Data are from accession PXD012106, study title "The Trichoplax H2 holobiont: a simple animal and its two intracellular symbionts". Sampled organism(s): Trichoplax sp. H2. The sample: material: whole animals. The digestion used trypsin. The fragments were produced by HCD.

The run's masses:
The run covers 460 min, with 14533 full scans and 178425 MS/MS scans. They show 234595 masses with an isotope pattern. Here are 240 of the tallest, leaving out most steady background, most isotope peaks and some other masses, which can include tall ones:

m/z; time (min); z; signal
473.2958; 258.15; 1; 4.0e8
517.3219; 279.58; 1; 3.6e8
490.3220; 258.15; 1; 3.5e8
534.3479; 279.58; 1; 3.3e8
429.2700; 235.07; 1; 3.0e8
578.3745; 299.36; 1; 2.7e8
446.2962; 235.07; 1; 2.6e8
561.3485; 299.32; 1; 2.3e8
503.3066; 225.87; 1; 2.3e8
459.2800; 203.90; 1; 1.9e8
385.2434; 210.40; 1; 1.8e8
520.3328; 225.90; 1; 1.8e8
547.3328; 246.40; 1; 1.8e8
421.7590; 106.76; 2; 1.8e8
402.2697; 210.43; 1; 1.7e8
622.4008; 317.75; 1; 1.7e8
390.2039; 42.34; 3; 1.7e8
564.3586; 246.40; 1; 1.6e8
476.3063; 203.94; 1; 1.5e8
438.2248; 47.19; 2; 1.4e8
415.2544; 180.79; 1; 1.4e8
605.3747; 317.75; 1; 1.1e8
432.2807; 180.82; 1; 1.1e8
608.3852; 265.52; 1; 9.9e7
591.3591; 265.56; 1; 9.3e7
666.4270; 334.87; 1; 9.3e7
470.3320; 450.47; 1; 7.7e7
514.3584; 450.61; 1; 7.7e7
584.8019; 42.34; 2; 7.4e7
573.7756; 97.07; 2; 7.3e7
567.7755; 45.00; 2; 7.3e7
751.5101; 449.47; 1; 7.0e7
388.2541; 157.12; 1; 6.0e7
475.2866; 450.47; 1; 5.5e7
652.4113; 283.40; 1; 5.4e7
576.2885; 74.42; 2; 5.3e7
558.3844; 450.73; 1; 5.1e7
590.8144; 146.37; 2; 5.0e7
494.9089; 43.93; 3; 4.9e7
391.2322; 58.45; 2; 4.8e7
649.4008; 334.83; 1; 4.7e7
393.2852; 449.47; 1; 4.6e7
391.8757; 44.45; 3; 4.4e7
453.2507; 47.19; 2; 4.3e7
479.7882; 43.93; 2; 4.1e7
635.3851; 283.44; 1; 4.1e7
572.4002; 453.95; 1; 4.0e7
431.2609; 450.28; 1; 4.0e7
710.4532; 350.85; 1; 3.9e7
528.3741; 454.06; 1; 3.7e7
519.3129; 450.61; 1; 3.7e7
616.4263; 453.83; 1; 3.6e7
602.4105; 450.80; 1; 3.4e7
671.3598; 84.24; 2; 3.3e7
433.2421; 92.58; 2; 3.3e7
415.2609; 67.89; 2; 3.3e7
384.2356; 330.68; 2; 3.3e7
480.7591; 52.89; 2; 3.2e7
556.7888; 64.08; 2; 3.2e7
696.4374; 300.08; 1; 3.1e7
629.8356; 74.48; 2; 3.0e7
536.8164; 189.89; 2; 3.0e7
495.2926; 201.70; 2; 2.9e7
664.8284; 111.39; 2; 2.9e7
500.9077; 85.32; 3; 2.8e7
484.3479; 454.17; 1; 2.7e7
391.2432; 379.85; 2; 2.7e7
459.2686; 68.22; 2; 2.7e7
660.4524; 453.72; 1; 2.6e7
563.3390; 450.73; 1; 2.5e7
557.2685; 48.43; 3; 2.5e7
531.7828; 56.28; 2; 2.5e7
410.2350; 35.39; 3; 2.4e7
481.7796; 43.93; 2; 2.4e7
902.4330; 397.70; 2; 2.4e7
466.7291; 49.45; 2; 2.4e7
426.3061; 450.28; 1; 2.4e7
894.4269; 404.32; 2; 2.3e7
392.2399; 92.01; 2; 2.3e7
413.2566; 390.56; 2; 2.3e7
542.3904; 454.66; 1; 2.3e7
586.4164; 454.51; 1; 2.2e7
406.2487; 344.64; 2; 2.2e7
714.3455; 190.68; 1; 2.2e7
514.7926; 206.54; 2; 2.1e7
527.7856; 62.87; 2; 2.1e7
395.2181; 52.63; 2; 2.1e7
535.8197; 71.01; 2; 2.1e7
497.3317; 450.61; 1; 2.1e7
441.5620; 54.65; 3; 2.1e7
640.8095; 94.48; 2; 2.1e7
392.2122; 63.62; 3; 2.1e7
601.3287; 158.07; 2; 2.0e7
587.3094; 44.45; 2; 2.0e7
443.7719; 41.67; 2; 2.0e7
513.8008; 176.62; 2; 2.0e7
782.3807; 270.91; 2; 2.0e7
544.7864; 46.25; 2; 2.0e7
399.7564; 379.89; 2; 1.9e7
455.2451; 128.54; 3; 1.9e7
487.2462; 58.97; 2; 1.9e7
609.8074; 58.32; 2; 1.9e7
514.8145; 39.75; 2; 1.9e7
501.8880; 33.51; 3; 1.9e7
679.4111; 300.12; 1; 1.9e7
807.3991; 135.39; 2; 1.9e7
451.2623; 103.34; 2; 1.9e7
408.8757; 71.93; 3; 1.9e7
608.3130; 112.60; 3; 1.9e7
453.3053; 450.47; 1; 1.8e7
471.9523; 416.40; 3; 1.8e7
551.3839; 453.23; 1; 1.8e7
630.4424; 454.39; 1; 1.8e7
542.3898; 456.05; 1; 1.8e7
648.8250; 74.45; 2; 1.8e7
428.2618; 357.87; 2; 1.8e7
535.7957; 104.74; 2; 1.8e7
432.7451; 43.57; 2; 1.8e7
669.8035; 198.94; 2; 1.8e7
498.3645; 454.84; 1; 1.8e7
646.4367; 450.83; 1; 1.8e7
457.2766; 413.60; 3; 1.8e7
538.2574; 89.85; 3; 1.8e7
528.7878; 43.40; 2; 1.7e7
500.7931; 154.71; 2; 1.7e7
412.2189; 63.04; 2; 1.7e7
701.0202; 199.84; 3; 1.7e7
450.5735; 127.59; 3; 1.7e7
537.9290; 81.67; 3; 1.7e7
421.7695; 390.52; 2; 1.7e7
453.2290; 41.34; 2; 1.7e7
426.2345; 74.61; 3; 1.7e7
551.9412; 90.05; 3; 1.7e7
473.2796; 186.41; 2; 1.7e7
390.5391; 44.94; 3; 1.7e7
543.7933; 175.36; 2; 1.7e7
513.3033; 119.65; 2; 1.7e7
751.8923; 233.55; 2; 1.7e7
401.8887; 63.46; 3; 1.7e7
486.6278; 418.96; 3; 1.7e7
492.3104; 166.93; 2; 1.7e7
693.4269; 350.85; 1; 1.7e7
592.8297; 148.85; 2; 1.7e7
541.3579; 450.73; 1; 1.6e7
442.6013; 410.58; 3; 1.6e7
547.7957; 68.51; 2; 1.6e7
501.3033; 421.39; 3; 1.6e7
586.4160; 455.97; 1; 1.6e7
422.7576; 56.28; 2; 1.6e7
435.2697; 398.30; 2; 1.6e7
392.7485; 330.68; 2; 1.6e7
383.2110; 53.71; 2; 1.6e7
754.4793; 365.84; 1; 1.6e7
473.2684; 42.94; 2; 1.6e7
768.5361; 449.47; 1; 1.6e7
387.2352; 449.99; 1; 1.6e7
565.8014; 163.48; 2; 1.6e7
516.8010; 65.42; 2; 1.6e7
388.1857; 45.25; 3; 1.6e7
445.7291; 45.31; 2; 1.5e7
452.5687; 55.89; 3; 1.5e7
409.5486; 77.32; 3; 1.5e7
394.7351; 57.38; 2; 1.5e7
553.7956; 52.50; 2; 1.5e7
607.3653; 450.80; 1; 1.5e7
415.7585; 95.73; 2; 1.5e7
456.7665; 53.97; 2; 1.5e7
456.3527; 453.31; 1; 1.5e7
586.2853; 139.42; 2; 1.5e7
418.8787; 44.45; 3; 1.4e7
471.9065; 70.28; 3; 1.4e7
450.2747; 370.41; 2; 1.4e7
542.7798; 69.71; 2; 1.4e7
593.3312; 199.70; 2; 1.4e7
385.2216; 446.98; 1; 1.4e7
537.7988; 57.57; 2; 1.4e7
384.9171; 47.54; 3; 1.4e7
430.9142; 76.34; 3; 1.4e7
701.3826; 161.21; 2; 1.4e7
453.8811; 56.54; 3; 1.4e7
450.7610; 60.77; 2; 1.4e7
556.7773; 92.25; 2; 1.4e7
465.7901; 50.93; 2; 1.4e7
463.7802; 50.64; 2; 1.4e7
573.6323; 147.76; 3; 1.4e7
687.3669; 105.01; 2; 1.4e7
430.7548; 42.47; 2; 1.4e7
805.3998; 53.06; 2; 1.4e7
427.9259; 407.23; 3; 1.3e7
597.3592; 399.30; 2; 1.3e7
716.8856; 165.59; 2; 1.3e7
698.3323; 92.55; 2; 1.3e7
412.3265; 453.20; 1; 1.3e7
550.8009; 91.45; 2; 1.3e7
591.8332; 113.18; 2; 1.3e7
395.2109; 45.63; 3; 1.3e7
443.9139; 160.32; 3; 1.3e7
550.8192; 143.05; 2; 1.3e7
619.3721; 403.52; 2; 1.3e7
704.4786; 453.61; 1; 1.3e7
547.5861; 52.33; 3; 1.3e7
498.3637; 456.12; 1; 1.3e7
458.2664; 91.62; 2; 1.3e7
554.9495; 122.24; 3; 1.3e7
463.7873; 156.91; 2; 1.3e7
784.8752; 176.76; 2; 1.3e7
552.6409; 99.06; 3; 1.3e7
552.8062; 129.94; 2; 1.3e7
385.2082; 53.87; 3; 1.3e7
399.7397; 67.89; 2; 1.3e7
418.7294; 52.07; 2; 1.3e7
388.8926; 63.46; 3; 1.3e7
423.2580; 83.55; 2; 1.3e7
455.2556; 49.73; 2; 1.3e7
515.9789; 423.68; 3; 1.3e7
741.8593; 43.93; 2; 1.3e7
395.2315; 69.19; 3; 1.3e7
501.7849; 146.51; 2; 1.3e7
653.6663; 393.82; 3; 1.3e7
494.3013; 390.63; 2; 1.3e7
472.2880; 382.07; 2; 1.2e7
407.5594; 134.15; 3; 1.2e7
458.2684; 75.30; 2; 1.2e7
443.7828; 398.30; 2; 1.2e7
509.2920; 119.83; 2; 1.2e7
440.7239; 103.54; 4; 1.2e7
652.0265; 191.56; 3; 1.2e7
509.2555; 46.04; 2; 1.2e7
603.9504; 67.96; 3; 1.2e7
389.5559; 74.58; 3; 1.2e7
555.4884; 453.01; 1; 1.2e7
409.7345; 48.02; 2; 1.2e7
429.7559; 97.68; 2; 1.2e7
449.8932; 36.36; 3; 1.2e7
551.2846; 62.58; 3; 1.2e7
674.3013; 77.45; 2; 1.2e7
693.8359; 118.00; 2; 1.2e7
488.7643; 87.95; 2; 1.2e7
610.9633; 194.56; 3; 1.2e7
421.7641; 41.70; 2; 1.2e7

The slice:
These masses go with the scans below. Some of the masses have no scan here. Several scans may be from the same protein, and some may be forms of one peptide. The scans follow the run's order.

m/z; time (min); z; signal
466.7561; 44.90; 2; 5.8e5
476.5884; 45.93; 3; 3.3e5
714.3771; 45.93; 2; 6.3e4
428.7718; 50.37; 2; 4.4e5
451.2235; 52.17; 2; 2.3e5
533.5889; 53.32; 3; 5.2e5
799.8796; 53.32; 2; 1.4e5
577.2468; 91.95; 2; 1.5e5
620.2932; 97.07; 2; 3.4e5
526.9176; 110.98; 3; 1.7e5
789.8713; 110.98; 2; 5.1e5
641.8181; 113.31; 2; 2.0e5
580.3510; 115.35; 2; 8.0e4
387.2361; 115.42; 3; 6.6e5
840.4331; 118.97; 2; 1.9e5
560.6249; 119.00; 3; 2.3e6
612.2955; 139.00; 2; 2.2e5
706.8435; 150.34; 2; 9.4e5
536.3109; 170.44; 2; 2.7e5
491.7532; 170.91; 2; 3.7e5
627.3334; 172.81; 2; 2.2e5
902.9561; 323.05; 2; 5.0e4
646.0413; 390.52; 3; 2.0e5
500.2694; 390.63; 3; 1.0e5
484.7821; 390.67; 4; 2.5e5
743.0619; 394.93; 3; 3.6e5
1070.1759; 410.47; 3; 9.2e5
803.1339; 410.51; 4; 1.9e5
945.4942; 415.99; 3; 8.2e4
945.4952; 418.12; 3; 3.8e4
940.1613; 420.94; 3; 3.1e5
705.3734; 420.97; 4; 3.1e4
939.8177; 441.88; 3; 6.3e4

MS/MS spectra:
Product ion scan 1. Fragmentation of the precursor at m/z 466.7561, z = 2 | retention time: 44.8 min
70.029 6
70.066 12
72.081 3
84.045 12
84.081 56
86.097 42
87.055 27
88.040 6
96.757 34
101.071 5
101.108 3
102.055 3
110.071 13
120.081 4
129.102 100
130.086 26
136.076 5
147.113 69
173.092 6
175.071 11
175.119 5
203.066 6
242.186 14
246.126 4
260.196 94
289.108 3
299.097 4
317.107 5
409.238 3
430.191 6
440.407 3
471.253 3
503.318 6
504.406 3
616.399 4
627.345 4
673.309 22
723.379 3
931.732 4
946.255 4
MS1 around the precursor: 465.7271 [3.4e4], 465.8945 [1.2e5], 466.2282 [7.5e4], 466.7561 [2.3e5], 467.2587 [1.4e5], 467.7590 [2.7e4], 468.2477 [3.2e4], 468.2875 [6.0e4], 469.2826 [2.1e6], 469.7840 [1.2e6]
Candidate peptides:
- DSNLKDIK	secure
Fragment ions:
y1-H2O: 129.102
y2: 260.196
y1: 147.113
imm K-NH3: 84.081
imm L/I: 86.097
imm N: 87.055
y1-NH3: 130.086
b6: 673.309
y2-H2O: 242.186
a2: 175.071
a1: 88.040
b2: 203.066
y4: 503.318
b4: 430.191
b3: 317.107
y5: 616.399
b3-H2O: 299.097
y7²⁺: 409.238
imm K: 101.108
internal NLKD: 471.253

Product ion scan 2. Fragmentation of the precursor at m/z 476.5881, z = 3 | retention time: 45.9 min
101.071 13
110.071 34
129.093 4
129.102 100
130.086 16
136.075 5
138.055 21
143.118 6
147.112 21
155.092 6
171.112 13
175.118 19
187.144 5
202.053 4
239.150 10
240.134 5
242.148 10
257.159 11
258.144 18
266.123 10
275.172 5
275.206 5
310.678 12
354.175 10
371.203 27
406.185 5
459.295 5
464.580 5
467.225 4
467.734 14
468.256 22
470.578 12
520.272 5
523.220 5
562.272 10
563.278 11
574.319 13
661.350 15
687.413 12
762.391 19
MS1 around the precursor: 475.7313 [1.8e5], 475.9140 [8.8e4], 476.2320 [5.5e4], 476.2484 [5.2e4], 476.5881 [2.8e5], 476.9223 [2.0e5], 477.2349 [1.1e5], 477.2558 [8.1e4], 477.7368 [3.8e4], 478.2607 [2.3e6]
Candidate peptides:
- KQGGPPTTSDAIQK	secure
Fragment ions:
y1-H2O: 129.102
b4: 371.203
b5: 468.256
y1: 147.112
y7: 762.391
y2-NH3: 258.144
y1-NH3: 130.086
y6: 661.350
imm Q: 101.071
y5: 574.319
p-H2O³⁺: 470.578
b2: 257.159
b4-NH3: 354.175
b2-H2O: 239.150
y4: 459.295
y2: 275.172
b2-NH3: 240.134
y10-H2O²⁺: 520.272

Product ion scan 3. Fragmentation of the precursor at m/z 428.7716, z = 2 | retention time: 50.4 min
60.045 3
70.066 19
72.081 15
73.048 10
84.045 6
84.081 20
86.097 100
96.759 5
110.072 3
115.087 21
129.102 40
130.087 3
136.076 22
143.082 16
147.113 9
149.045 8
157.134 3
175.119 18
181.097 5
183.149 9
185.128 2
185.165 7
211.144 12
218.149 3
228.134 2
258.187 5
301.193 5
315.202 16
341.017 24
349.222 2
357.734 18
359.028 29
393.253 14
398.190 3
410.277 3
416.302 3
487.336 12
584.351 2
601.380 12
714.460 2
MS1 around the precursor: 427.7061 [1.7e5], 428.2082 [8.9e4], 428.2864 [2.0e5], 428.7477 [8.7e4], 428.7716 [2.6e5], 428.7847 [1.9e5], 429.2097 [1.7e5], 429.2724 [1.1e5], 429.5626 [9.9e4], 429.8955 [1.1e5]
Candidate peptides:
- AALNALKR	secure
Fragment ions:
imm L/I: 86.097
a2: 115.087
imm K-NH3: 84.081
y6²⁺: 357.734
y1: 175.119
b2: 143.082
y7²⁺: 393.253
y5: 601.380
y4: 487.336
y5²⁺: 301.193
y3: 416.302
internal AL-CO: 157.134
internal AL: 185.128
y6: 714.460
y6-NH3²⁺: 349.222
internal LN: 228.134
y5-NH3: 584.351

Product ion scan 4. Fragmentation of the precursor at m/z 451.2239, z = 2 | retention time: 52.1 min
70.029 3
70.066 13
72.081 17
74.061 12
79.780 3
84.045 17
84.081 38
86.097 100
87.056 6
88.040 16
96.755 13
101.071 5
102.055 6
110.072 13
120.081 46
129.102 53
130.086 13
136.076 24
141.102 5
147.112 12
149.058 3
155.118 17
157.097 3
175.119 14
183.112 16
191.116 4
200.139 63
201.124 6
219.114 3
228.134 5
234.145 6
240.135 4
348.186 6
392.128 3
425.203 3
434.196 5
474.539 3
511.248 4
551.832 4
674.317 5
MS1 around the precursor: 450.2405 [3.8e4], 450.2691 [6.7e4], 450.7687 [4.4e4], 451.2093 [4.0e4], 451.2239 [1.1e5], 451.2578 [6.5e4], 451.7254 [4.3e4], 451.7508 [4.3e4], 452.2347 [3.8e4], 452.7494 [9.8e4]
Candidate peptides:
- NIYYNSK	probable
Fragment ions:
imm L/I: 86.097
a2: 200.139
y1-H2O: 129.102
imm K-NH3: 84.081
imm Y: 136.076
y1-NH3: 130.086
y1: 147.112
y2: 234.145
y3: 348.186
a1: 87.056
b2: 228.134
y5: 674.317
y4: 511.248

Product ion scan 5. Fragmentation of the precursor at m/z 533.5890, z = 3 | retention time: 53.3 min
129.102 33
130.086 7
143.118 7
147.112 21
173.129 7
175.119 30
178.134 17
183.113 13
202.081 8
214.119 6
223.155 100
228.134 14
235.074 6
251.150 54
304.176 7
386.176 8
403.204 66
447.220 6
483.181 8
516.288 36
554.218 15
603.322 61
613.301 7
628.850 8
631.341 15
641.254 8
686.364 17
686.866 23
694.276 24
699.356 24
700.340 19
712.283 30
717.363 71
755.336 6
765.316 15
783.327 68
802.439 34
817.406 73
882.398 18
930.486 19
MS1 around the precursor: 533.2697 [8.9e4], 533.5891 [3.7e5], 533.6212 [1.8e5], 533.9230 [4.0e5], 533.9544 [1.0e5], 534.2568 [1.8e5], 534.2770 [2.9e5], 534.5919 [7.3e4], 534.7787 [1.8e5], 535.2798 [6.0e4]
Candidate peptides:
- SEEHASAAVNSLNNR	secure
Fragment ions:
y6: 717.363
b8: 783.327
y3: 403.204
y5: 603.322
y4: 516.288
y1: 175.119
b7: 712.283
b7-H2O: 694.276
y6-H2O: 699.356
y6-NH3: 700.340
b9: 882.398
b5: 554.218
b8-H2O: 765.316
internal LN: 228.134
y3-NH3: 386.176
b6: 641.254
internal NS: 202.081
b4: 483.181
internal VN: 214.119
a8: 755.336
Probable second peptide in the scan: HIADLAGNEK/2 at m/z 534.28, with y1 147.112, b2 251.150, y4 447.220, y6 631.341, y8 817.406, y9 930.486

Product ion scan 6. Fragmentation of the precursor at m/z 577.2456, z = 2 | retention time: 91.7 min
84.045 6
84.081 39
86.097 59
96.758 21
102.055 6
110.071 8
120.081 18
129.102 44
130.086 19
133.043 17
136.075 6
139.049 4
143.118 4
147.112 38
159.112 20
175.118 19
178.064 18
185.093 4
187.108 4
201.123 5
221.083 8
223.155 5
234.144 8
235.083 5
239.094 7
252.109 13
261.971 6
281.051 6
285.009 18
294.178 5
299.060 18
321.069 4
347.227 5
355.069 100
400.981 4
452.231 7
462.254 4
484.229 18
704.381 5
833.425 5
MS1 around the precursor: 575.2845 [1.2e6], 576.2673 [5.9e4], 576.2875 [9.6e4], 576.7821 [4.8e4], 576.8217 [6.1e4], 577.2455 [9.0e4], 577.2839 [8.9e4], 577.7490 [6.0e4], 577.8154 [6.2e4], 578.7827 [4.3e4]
Candidate peptides:
- C[Carbamidomethyl]C[Carbamidomethyl]EELDLSK	secure
Fragment ions:
imm L/I: 86.097
y1-H2O: 129.102
imm K-NH3: 84.081
y1: 147.112
y1-NH3: 130.086
a1: 133.043
y2: 234.144
imm E-H2O: 84.045
imm E: 102.055
y7: 833.425
y3: 347.227
y6: 704.381
b2: 321.069
y4: 462.254

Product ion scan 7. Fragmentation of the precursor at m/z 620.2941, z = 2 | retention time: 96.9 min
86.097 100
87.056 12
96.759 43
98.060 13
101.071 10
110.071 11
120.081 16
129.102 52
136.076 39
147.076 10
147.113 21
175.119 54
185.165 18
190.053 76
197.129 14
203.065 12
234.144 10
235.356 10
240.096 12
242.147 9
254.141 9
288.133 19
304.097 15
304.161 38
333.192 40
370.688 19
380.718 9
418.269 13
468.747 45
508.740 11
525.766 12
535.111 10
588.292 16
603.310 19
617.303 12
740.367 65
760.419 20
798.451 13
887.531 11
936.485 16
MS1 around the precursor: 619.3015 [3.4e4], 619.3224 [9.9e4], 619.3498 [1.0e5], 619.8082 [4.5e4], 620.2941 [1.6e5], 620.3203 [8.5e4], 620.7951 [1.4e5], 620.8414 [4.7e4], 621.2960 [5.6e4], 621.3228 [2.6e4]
Candidate peptides:
- [Acetyl]-M[Oxidation]NPVHGIEER	secure
Fragment ions:
imm L/I: 86.097
b1: 190.053
y6: 740.367
y1: 175.119
y8²⁺: 468.747
y2: 304.161
y5: 603.310
y6²⁺: 370.688
p-CH4SO²⁺: 588.292
y8: 936.485
b2: 304.097
internal PV: 197.129
y9²⁺: 525.766
imm N: 87.056
b2-CH4SO: 240.096
imm H: 110.071

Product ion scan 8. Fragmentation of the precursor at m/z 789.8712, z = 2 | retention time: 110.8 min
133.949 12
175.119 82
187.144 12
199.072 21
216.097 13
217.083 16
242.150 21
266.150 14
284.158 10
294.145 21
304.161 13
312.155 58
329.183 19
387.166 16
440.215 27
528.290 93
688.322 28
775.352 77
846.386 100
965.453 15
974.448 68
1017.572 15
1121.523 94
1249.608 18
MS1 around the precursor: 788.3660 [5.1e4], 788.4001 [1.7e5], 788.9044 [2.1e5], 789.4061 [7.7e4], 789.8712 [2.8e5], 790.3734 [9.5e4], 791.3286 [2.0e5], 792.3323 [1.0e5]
Candidate peptides:
- ESIQFQASC[Carbamidomethyl]PQQR	secure
Fragment ions:
y7: 846.386
y9: 1121.523
y4: 528.290
y1: 175.119
y6: 775.352
y8: 974.448
b3-H2O: 312.155
y5: 688.322
b4-H2O: 440.215
b2-H2O: 199.072
internal IQ: 242.150
internal SIQ: 329.183
b2: 217.083

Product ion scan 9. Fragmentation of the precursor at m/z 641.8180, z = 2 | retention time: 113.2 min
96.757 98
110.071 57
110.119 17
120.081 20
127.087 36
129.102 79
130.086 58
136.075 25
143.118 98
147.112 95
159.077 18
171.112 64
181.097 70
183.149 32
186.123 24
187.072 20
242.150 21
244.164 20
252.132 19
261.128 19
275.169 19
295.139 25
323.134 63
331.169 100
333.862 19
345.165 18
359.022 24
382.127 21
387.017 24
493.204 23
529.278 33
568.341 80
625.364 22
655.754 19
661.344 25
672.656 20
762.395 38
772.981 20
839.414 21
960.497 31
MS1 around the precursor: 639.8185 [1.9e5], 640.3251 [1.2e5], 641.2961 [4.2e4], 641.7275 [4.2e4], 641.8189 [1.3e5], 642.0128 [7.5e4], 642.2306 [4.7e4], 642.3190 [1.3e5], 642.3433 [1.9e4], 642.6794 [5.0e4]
Relative to scan 2, this peptide measures about 145.12 Da lighter. Shared peaks include scan 2's y1, y2, y6 and y7. Shifted by that mass: scan 2's b5 to 323.134 (b4 here).
Candidate peptides:
- [Gln->pyro-Glu]-QGGPPTTSDAIQK	secure
Fragment ions:
y1: 147.112
y1-H2O: 129.102
b4: 323.134
y1-NH3: 130.086
y7: 762.395
y10²⁺: 529.278
y9: 960.497
a4: 295.139
y6: 661.344
y2: 275.169
internal GPP: 252.132

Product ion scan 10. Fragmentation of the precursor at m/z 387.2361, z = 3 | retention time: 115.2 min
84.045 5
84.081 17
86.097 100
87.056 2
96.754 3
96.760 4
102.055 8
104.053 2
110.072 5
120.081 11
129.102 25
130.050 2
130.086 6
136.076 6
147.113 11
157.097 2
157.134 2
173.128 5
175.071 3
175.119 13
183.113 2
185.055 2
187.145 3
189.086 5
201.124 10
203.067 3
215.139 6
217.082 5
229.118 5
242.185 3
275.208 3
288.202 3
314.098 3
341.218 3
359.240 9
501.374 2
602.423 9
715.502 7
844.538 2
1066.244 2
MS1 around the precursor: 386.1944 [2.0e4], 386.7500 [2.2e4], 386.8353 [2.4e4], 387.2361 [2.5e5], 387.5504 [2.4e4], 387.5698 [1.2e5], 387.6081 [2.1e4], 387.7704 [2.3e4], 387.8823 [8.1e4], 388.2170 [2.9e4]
Candidate peptides:
- IDSEITIIKK	secure
Fragment ions:
imm L/I: 86.097
y1-H2O: 129.102
imm K-NH3: 84.081
y1: 147.113
a2: 201.124
y5: 602.423
imm E: 102.055
y6: 715.502
y1-NH3: 130.086
internal IT: 215.139
internal SE: 217.082
imm E-H2O: 84.045
internal SE-CO: 189.086
b2: 229.118
internal DS-CO: 175.071
internal DS: 203.067
internal IT-CO: 187.145
y2: 275.208
internal IK: 242.185
internal DS-H2O: 185.055
y4: 501.374

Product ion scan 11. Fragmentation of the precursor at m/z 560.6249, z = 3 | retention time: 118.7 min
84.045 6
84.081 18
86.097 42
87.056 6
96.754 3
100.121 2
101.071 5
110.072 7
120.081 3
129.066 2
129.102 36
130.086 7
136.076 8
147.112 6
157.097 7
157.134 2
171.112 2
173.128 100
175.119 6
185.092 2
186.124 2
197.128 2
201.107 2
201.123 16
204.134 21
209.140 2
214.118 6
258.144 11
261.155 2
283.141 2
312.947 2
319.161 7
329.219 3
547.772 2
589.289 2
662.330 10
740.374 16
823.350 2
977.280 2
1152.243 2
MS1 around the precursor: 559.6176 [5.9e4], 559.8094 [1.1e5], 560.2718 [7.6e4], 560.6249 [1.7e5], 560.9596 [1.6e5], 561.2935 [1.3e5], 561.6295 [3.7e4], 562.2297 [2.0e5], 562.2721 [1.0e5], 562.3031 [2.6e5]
Candidate peptides:
- SLGVGATGLKDQYADGK	probable
Fragment ions:
a2: 173.128
imm L/I: 86.097
y1-H2O: 129.102
y2: 204.134
imm K-NH3: 84.081
y15²⁺: 740.374
b2: 201.123
b3: 258.144
y13²⁺: 662.330
imm Y: 136.076
y1-NH3: 130.086
internal GV: 157.097
y3: 319.161
y1: 147.112
imm Q-NH3: 84.045
internal GVG: 214.118
imm Q: 101.071
internal GA: 129.066
y11-H2O²⁺: 589.289
internal LG: 171.112
y10²⁺: 547.772
y2-H2O: 186.124

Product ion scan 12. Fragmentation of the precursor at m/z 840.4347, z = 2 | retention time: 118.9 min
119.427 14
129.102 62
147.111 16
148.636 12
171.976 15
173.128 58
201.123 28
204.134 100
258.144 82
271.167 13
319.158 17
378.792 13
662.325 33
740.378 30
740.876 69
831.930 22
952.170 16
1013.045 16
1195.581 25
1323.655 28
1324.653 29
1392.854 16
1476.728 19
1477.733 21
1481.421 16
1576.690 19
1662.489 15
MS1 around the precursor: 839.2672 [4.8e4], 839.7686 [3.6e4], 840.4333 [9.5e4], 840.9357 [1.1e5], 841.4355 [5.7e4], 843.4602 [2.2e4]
Same neutral mass as scan 11, at another charge and at about the same time. Shared peaks include scan 11's b2, b3, y1, y2, y3, y13²⁺ and y15²⁺.
Candidate peptides:
- SLGVGATGLKDQYADGK	probable
Fragment ions:
y2: 204.134
b3: 258.144
y1-H2O: 129.102
a2: 173.128
y13²⁺: 662.325
y15²⁺: 740.378
y13+i: 1324.653
b2: 201.123
y13: 1323.655
y11: 1195.581
p-NH3²⁺: 831.930
b15+i: 1477.733
b15: 1476.728
y3: 319.158
y1: 147.111

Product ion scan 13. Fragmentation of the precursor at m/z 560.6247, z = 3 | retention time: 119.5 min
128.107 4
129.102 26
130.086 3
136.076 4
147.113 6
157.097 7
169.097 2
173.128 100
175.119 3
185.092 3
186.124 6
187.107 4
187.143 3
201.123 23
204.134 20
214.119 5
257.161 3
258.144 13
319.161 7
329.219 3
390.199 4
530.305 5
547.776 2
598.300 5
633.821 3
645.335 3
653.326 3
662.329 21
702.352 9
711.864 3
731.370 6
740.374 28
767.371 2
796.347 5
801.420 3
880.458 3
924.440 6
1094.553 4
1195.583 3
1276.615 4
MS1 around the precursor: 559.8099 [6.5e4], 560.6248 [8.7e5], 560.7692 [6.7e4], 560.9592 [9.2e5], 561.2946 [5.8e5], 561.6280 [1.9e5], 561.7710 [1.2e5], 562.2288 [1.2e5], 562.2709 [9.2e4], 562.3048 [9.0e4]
Same precursor as scan 11. Shared peaks include scan 11's b2, b3, y1, y2, y3, y10²⁺, y13²⁺ and y15²⁺.
Candidate peptides:
- SLGVGATGLKDQYADGK	secure
Fragment ions:
a2: 173.128
y15²⁺: 740.374
y1-H2O: 129.102
b2: 201.123
y13²⁺: 662.329
y2: 204.134
b3: 258.144
y3: 319.161
internal GV: 157.097
y15-H2O²⁺: 731.370
y1: 147.113
y2-H2O: 186.124
y8: 924.440
internal GVG: 214.119
y7: 796.347
y11²⁺: 598.300
y10: 1094.553
y4: 390.199
imm Y: 136.076
y2-NH3: 187.107
y11: 1195.583
y14²⁺: 711.864
y13-H2O²⁺: 653.326
y12²⁺: 633.821
y1-NH3: 130.086
y10²⁺: 547.776

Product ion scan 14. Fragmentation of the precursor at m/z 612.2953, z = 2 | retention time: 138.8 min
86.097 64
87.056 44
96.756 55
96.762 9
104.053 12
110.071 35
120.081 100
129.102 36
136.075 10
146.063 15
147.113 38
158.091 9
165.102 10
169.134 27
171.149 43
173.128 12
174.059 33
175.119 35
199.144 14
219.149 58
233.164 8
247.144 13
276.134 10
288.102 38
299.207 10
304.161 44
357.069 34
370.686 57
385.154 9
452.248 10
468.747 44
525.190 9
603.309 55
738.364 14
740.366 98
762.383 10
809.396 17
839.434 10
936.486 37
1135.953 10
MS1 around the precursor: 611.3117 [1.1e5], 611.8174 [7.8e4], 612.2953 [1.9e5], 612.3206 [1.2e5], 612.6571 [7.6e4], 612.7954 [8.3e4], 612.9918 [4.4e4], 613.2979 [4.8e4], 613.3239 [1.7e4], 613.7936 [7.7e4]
Against scan 7, this peptide measures about 16.00 Da lighter. Shared peaks include scan 7's y1, y2, y5, y6, y6²⁺, y8 and y8²⁺. Moved by the same mass: scan 7's b1 to 174.059, b2 to 288.102.
Candidate peptides:
- [Acetyl]-MNPVHGIEER	secure
Fragment ions:
y6: 740.366
imm L/I: 86.097
y6²⁺: 370.686
y5: 603.309
imm N: 87.056
y2: 304.161
y8²⁺: 468.747
b2: 288.102
y8: 936.486
imm H: 110.071
y1: 175.119
b1: 174.059
a1: 146.063
imm M: 104.053
y7: 839.434
y1-NH3: 158.091
b3: 385.154

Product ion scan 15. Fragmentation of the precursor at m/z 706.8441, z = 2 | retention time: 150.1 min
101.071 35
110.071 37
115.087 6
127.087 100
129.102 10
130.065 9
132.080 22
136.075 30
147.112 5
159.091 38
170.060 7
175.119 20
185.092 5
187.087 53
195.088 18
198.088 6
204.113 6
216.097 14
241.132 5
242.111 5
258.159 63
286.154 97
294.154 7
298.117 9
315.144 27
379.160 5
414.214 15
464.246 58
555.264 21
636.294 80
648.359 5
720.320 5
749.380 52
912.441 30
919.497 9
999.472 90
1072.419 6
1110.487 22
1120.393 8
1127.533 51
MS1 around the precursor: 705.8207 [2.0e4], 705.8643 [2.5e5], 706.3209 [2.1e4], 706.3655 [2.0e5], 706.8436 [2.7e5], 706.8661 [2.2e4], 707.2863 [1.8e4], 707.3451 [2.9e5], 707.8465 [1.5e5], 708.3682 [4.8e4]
Candidate peptides:
- VWQSYIGDTSTR	secure
Fragment ions:
b2: 286.154
y9: 999.472
y6: 636.294
a2: 258.159
y4: 464.246
y7: 749.380
y10: 1127.533
imm W: 159.091
imm Q: 101.071
imm Y: 136.075
y8: 912.441
internal WQ: 315.144
y10-H2O²⁺: 555.264
y1: 175.119
b3: 414.214
internal QS: 216.097
internal QS-H2O: 198.088
internal QSY: 379.160

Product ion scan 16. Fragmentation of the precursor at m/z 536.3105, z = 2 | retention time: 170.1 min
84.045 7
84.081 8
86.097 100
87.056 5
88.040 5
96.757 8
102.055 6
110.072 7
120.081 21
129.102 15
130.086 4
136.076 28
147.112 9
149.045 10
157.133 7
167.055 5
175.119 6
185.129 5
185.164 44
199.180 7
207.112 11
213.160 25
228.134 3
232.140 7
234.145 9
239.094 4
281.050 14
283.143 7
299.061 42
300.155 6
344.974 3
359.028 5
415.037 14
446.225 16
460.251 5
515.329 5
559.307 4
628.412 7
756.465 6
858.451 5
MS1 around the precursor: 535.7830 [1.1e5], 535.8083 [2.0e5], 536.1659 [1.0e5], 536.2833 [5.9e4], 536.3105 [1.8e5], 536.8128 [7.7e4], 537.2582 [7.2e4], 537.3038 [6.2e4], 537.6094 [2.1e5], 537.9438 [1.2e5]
Candidate peptides:
- DTVQLLVQR	probable
Fragment ions:
imm L/I: 86.097
y5: 628.412
imm Q-NH3: 84.045
y6: 756.465
y1: 175.119
y4: 515.329
a1: 88.040

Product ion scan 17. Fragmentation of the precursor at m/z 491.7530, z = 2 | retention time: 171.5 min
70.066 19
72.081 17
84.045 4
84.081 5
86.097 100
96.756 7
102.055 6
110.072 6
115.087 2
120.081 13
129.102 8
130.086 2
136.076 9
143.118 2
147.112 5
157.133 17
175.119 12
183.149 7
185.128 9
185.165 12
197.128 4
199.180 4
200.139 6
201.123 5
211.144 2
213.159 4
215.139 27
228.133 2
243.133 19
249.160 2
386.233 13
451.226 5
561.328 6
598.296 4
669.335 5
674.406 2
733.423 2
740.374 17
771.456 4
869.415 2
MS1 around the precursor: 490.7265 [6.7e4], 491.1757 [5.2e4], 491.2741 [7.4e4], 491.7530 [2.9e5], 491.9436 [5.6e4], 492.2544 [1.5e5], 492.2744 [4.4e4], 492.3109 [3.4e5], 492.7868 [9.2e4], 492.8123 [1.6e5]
Candidate peptides:
- LEAAFFER	secure
Fragment ions:
imm L/I: 86.097
a2: 215.139
b2: 243.133
y6: 740.374
imm F: 120.081
y1: 175.119
imm E: 102.055
y5: 669.335
y3: 451.226
y4: 598.296
imm E-H2O: 84.045
y7: 869.415

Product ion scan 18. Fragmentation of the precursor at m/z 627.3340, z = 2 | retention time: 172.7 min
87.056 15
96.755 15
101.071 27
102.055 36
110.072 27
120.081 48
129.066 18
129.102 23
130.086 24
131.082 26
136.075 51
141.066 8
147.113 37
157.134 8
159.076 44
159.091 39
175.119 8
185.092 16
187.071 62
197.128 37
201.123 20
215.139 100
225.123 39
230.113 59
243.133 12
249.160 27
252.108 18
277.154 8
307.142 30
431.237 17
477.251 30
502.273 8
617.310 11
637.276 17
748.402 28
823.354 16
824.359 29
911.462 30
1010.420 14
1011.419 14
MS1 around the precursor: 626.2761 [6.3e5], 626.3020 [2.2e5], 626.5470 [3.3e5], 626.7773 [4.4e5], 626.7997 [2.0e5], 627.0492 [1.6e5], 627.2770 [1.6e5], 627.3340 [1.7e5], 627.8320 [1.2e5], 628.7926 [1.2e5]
Candidate peptides:
- SAALYGGTC[Carbamidomethyl]LLK	probable
Fragment ions:
b3: 230.113
imm Y: 136.075
b2: 159.076
y1: 147.113
y8: 911.462
y7: 748.402
a2: 131.082
y1-NH3: 130.086
y1-H2O: 129.102
b2-H2O: 141.066

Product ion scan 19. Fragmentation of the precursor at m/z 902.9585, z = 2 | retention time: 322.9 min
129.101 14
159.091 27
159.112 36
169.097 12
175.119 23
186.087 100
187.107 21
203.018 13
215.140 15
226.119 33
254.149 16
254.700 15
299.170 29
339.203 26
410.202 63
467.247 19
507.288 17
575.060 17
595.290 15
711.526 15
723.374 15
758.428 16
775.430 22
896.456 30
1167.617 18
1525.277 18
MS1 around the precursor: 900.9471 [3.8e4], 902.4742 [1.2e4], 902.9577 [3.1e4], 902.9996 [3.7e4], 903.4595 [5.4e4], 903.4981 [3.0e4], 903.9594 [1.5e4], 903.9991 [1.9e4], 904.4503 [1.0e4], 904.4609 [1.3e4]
Candidate peptides:
- [Gln->pyro-Glu]-QLGQIDGTLSTIEYQR	probable
Fragment ions:
b4: 410.202
y7: 896.456
y1: 175.119
y10: 1167.617
a3: 254.149
y4: 595.290

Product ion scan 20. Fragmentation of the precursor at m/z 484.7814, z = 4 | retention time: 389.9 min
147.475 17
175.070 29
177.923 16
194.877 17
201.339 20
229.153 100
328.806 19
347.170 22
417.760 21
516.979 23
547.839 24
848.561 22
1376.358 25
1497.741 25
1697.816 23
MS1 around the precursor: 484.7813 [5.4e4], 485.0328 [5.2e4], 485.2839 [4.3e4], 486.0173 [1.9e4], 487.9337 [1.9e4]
Candidate peptides:
- DSGKPPLFFIHVIQKPL	probable
Fragment ions:
y2: 229.153
a2: 175.070
y9²⁺: 547.839
y13³⁺: 516.979
y7²⁺: 417.760

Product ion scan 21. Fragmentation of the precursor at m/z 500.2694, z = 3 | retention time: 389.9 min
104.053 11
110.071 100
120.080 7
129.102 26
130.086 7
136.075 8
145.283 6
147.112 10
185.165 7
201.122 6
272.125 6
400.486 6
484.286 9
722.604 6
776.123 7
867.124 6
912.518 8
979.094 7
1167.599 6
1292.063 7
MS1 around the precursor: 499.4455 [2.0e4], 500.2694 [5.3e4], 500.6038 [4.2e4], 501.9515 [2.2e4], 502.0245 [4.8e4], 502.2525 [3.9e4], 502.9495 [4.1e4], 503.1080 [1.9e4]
Candidate peptides: unknown

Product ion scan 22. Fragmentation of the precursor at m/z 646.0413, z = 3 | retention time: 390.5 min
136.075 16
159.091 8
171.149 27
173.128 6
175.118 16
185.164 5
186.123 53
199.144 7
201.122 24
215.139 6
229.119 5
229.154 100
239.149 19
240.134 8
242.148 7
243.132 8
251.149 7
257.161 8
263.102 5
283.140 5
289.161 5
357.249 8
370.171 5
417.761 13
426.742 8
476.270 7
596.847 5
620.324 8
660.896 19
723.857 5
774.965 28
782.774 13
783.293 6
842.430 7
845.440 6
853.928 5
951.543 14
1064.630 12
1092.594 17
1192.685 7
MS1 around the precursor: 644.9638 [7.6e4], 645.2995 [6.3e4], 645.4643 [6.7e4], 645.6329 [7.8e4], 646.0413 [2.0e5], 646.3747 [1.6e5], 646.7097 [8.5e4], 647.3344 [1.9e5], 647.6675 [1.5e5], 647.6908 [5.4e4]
Candidate peptides:
- DSGKPPLFFIHVIQKPL	probable
Fragment ions:
y2: 229.154
y13²⁺: 774.965
y7²⁺: 417.761
b11²⁺: 620.324
y3: 357.249
b8: 842.430
b4-H2O: 370.171

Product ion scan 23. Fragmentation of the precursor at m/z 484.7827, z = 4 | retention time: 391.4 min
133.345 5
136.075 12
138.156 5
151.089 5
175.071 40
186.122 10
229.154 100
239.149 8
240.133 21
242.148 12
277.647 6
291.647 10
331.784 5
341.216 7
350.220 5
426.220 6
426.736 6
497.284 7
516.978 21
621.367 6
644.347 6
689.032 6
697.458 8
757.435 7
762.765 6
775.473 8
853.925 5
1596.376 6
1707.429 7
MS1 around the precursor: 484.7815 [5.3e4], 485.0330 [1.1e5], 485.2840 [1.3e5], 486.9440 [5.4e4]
Candidate peptides:
- DSGKPPLFFIHVIQKPL	probable
Fragment ions:
y2: 229.154
a2: 175.071
y13³⁺: 516.978
internal IQ: 242.148
internal GK: 186.122
b6²⁺: 291.647
y6: 697.458
internal VIQ: 341.216
internal FIHV: 497.284
y10²⁺: 621.367

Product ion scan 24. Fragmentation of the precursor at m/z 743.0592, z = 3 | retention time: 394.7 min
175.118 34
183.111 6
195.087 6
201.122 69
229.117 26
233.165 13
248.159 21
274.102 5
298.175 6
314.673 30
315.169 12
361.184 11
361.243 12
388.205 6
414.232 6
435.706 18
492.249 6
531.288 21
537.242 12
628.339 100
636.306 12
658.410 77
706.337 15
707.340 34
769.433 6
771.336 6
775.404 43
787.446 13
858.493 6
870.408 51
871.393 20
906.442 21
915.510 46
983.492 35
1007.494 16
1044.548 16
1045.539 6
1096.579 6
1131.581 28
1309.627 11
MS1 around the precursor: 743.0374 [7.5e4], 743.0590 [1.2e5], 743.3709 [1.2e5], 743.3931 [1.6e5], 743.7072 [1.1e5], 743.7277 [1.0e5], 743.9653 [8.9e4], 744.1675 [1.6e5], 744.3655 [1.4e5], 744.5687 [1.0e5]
Candidate peptides:
- GHNDIVAYLLSEGAEPSLLTK	secure
Fragment ions:
y6: 658.410
internal LS: 201.122
b8: 870.408
y9: 915.510
b9: 983.492
b7: 707.340
y11: 1131.581
y2: 248.159
b8²⁺: 435.706
y10: 1044.548
y7: 787.446
b6: 636.306
b5: 537.242
y3: 361.243
y7-H2O: 769.433
b2: 195.087
b9²⁺: 492.249
b10: 1096.579
y8: 858.493
internal PSL: 298.175
internal LS-H2O: 183.111
internal SEG: 274.102
Probable second peptide in the scan: DLYSNIVLSGGTTMFPGIADR/3 at m/z 743.04, with y1 175.118, b2 229.117, y3 361.184, y5 531.288, y6 628.339, b6 706.337, y7 775.404, y8 906.442, y9 1007.494

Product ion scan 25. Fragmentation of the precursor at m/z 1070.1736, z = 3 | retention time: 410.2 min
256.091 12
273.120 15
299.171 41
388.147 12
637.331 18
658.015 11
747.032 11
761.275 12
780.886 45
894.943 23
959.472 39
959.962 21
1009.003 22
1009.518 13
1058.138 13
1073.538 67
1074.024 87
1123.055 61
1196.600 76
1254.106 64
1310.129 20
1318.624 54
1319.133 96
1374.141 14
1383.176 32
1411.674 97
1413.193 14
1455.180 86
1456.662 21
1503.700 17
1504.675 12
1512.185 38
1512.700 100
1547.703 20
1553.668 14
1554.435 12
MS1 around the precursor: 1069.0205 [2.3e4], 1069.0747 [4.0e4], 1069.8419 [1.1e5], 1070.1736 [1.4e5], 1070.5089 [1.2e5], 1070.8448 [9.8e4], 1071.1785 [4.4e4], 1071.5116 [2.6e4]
Candidate peptides:
- IANSGEEDFVEVELDRFNLTYESLFDR at M+1	secure
Fragment ions:
y23²⁺: 1411.674
y21²⁺+i: 1319.133
y24²⁺: 1455.180
y19²⁺: 1196.600
y17²⁺: 1073.538
y20²⁺: 1254.106
y18²⁺: 1123.055
y21²⁺: 1318.624
y12²⁺: 780.886
b3: 299.171
y15²⁺: 959.472
y25²⁺: 1512.185
y22²⁺: 1383.176
y14²⁺: 894.943
y16²⁺: 1009.003
y26²⁺: 1547.703
y21-NH3²⁺: 1310.129
y5: 637.331
y25-NH3²⁺: 1503.700
y2-NH3: 273.120
y22-H2O²⁺: 1374.141
internal NSGE: 388.147

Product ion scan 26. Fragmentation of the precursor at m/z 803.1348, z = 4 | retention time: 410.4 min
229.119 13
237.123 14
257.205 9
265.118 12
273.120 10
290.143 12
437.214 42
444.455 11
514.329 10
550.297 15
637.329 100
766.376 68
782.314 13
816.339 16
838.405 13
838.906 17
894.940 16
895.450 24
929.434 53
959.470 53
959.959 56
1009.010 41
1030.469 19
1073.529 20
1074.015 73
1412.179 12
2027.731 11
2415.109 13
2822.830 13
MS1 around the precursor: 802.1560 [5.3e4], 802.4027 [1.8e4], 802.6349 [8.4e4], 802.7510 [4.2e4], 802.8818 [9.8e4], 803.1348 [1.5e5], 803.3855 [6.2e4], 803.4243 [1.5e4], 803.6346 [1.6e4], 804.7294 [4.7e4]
Candidate peptides:
- IANSGEEDFVEVELDRFNLTYESLFDR at M+2	secure
Fragment ions:
y5: 637.329
y6: 766.376
y7: 929.434
y15²⁺: 959.470
y3: 437.214
y16²⁺: 1009.010
y17²⁺: 1073.529
y8: 1030.469
y13²⁺+i: 838.906
b8: 816.339
y14²⁺: 894.940
y4: 550.297
internal TY-CO: 237.123
internal VE: 229.119
y13²⁺: 838.405
internal TY: 265.118
y2: 290.143
y2-NH3: 273.120

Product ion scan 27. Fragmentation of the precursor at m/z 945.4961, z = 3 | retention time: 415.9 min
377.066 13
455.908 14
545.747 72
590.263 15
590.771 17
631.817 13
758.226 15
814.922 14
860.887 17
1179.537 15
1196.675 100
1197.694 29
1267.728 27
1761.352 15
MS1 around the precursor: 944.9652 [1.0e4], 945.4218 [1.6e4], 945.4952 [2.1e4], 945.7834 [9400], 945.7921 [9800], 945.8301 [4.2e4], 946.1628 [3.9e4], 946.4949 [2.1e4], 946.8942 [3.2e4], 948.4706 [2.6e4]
Candidate peptides:
- QM[Oxidation]VDQFLTEALFQAPVDELAIQLAK	uncertain
Fragment ions:
y11: 1196.675
y12: 1267.728
b10: 1179.537

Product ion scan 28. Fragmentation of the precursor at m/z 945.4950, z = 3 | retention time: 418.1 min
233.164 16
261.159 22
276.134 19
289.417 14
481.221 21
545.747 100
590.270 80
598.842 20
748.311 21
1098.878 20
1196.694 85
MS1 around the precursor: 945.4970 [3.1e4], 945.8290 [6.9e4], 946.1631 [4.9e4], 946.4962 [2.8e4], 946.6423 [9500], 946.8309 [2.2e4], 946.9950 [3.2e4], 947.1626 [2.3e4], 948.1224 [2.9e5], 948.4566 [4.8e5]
Candidate peptides:
- QM[Oxidation]VDQFLTEALFQAPVDELAIQLAK	uncertain
Fragment ions:
y11: 1196.694
b6-NH3: 748.311
y11²⁺: 598.842

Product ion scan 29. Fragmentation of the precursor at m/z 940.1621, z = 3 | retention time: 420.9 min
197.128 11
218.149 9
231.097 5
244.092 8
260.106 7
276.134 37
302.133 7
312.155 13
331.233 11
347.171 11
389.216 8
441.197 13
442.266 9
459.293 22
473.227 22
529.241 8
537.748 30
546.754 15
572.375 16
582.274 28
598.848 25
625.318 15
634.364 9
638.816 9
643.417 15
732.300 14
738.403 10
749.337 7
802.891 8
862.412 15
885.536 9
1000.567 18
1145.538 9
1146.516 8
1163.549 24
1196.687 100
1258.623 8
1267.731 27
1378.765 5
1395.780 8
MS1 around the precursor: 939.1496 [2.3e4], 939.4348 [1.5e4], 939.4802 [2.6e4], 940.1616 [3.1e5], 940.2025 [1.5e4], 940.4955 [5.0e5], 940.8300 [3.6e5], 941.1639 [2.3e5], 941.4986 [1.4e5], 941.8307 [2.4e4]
Candidate peptides:
- QMVDQFLTEALFQAPVDELAIQLAK	secure
Fragment ions:
y11: 1196.687
internal QF: 276.134
y12: 1267.731
y11²⁺: 598.848
b10: 1163.549
y4: 459.293
y9: 1000.567
y5: 572.375
internal PVDELA: 625.318
y6: 643.417
b7: 862.412
b6-NH3: 732.300
internal PVD: 312.155
internal PVDE: 441.197
y3: 331.233
internal PV: 197.128
internal FQA: 347.171
y8: 885.536
y4-NH3: 442.266
y2: 218.149
b10-H2O: 1145.538
y12²⁺: 634.364
b10-NH3: 1146.516
y13: 1395.780
internal DQ: 244.092
internal QFL: 389.216
b11-H2O: 1258.623
internal TEA: 302.133
b2: 260.106
b6: 749.337
internal TE: 231.097
y13-NH3: 1378.765

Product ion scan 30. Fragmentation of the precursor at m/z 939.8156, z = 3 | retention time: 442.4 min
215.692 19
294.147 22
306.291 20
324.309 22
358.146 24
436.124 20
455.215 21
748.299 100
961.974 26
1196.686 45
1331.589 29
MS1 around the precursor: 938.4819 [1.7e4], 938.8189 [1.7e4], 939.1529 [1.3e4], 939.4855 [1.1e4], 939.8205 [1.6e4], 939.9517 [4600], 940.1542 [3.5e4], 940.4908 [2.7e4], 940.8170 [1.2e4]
Candidate peptides:
- [Gln->pyro-Glu]-QM[Oxidation]VDQFLTEALFQAPVDELAIQLAK	uncertain
Fragment ions:
b6: 748.299
y11: 1196.686
b3: 358.146
b3-CH4SO: 294.147

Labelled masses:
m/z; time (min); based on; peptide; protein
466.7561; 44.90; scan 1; DSNLKDIK; Glycine N-methyltransferase (B3S6E8)
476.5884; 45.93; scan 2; KQGGPPTTSDAIQK; Charged multivesicular body protein 4b (B3RV79)
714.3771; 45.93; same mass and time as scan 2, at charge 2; KQGGPPTTSDAIQK; Charged multivesicular body protein 4b (B3RV79)
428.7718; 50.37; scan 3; AALNALKR; Charged multivesicular body protein 4b (B3RV79)
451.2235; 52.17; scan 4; NIYYNSK; Glycine N-methyltransferase (B3S6E8)
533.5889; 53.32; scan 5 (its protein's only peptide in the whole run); SEEHASAAVNSLNNR; Uncharacterized protein (B3SCV1) (rests on one peptide)
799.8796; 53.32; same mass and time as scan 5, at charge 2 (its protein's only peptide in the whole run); SEEHASAAVNSLNNR; Uncharacterized protein (B3SCV1) (rests on one peptide)
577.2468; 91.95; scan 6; C[Carbamidomethyl]C[Carbamidomethyl]EELDLSK; Uncharacterized protein (B3RQ50)
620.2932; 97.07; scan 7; [Acetyl]-M[Oxidation]NPVHGIEER; Uncharacterized protein (B3RQ50)
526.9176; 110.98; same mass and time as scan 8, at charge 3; ESIQFQASC[Carbamidomethyl]PQQR; Carboxylic ester hydrolase (B3RKC5)
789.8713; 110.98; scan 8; ESIQFQASC[Carbamidomethyl]PQQR; Carboxylic ester hydrolase (B3RKC5)
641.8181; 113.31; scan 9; [Gln->pyro-Glu]-QGGPPTTSDAIQK; Charged multivesicular body protein 4b (B3RV79)
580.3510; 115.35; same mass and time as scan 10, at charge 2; IDSEITIIKK; Charged multivesicular body protein 4b (B3RV79)
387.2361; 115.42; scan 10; IDSEITIIKK; Charged multivesicular body protein 4b (B3RV79)
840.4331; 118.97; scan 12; SLGVGATGLKDQYADGK; Glycine N-methyltransferase (B3S6E8)
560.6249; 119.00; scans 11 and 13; SLGVGATGLKDQYADGK; Glycine N-methyltransferase (B3S6E8)
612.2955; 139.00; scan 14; [Acetyl]-MNPVHGIEER; Uncharacterized protein (B3RQ50)
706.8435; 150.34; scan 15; VWQSYIGDTSTR; Glycine N-methyltransferase (B3S6E8)
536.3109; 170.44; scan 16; DTVQLLVQR; Uncharacterized protein (B3RQ50)
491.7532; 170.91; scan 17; LEAAFFER; Carboxylic ester hydrolase (B3RKC5)
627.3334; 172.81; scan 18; SAALYGGTC[Carbamidomethyl]LLK; Carboxylic ester hydrolase (B3RKC5)
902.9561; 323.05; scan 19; [Gln->pyro-Glu]-QLGQIDGTLSTIEYQR; Charged multivesicular body protein 4b (B3RV79)
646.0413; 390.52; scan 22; DSGKPPLFFIHVIQKPL; Glycine N-methyltransferase (B3S6E8)
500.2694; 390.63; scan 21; not assigned; -
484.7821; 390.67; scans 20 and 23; DSGKPPLFFIHVIQKPL; Glycine N-methyltransferase (B3S6E8)
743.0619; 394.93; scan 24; GHNDIVAYLLSEGAEPSLLTK; Uncharacterized protein (B3RQ50)
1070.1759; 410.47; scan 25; IANSGEEDFVEVELDRFNLTYESLFDR at M+1; Uncharacterized protein (B3RQ50)
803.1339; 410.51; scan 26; IANSGEEDFVEVELDRFNLTYESLFDR at M+2; Uncharacterized protein (B3RQ50)
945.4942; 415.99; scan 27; QM[Oxidation]VDQFLTEALFQAPVDELAIQLAK (uncertain); Carboxylic ester hydrolase (B3RKC5), if the peptide is right
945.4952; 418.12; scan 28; QM[Oxidation]VDQFLTEALFQAPVDELAIQLAK (uncertain); Carboxylic ester hydrolase (B3RKC5), if the peptide is right
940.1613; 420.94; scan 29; QMVDQFLTEALFQAPVDELAIQLAK; Carboxylic ester hydrolase (B3RKC5)
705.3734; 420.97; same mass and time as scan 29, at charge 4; QMVDQFLTEALFQAPVDELAIQLAK; Carboxylic ester hydrolase (B3RKC5)
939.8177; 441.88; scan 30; [Gln->pyro-Glu]-QM[Oxidation]VDQFLTEALFQAPVDELAIQLAK (uncertain); Carboxylic ester hydrolase (B3RKC5), if the peptide is right

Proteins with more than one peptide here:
- Scans 1, 4, 11, 12, 13, 15, 20, 22 and 23: 5 peptides of Glycine N-methyltransferase (TRIADDRAFT_59780, B3S6E8, Trichoplax adhaerens). These scans cover residues 10-26, 30-41, 194-208 and 290-306 of its 306 residues.
- Scans 2, 3, 9, 10 and 19: 5 peptides of Charged multivesicular body protein 4b (TRIADDRAFT_37535, B3RV79, Trichoplax adhaerens). These scans cover residues 5-18, 37-46, 54-61 and 68-83 of its 213 residues.
- Scans 6, 7, 14, 16, 24, 25 and 26: 5 peptides of Uncharacterized protein (TRIADDRAFT_53777, B3RQ50, Trichoplax adhaerens). These scans cover residues 1-10, 21-29, 52-72 and 164-199 of its 320 residues.
- Scans 8, 17, 18 and 29: 4 peptides of Carboxylic ester hydrolase (TRIADDRAFT_19242, B3RKC5, Trichoplax adhaerens). These scans cover residues 80-100, 243-254 and 406-430 of its 606 residues. Scans 27, 28 and 30 may belong here too.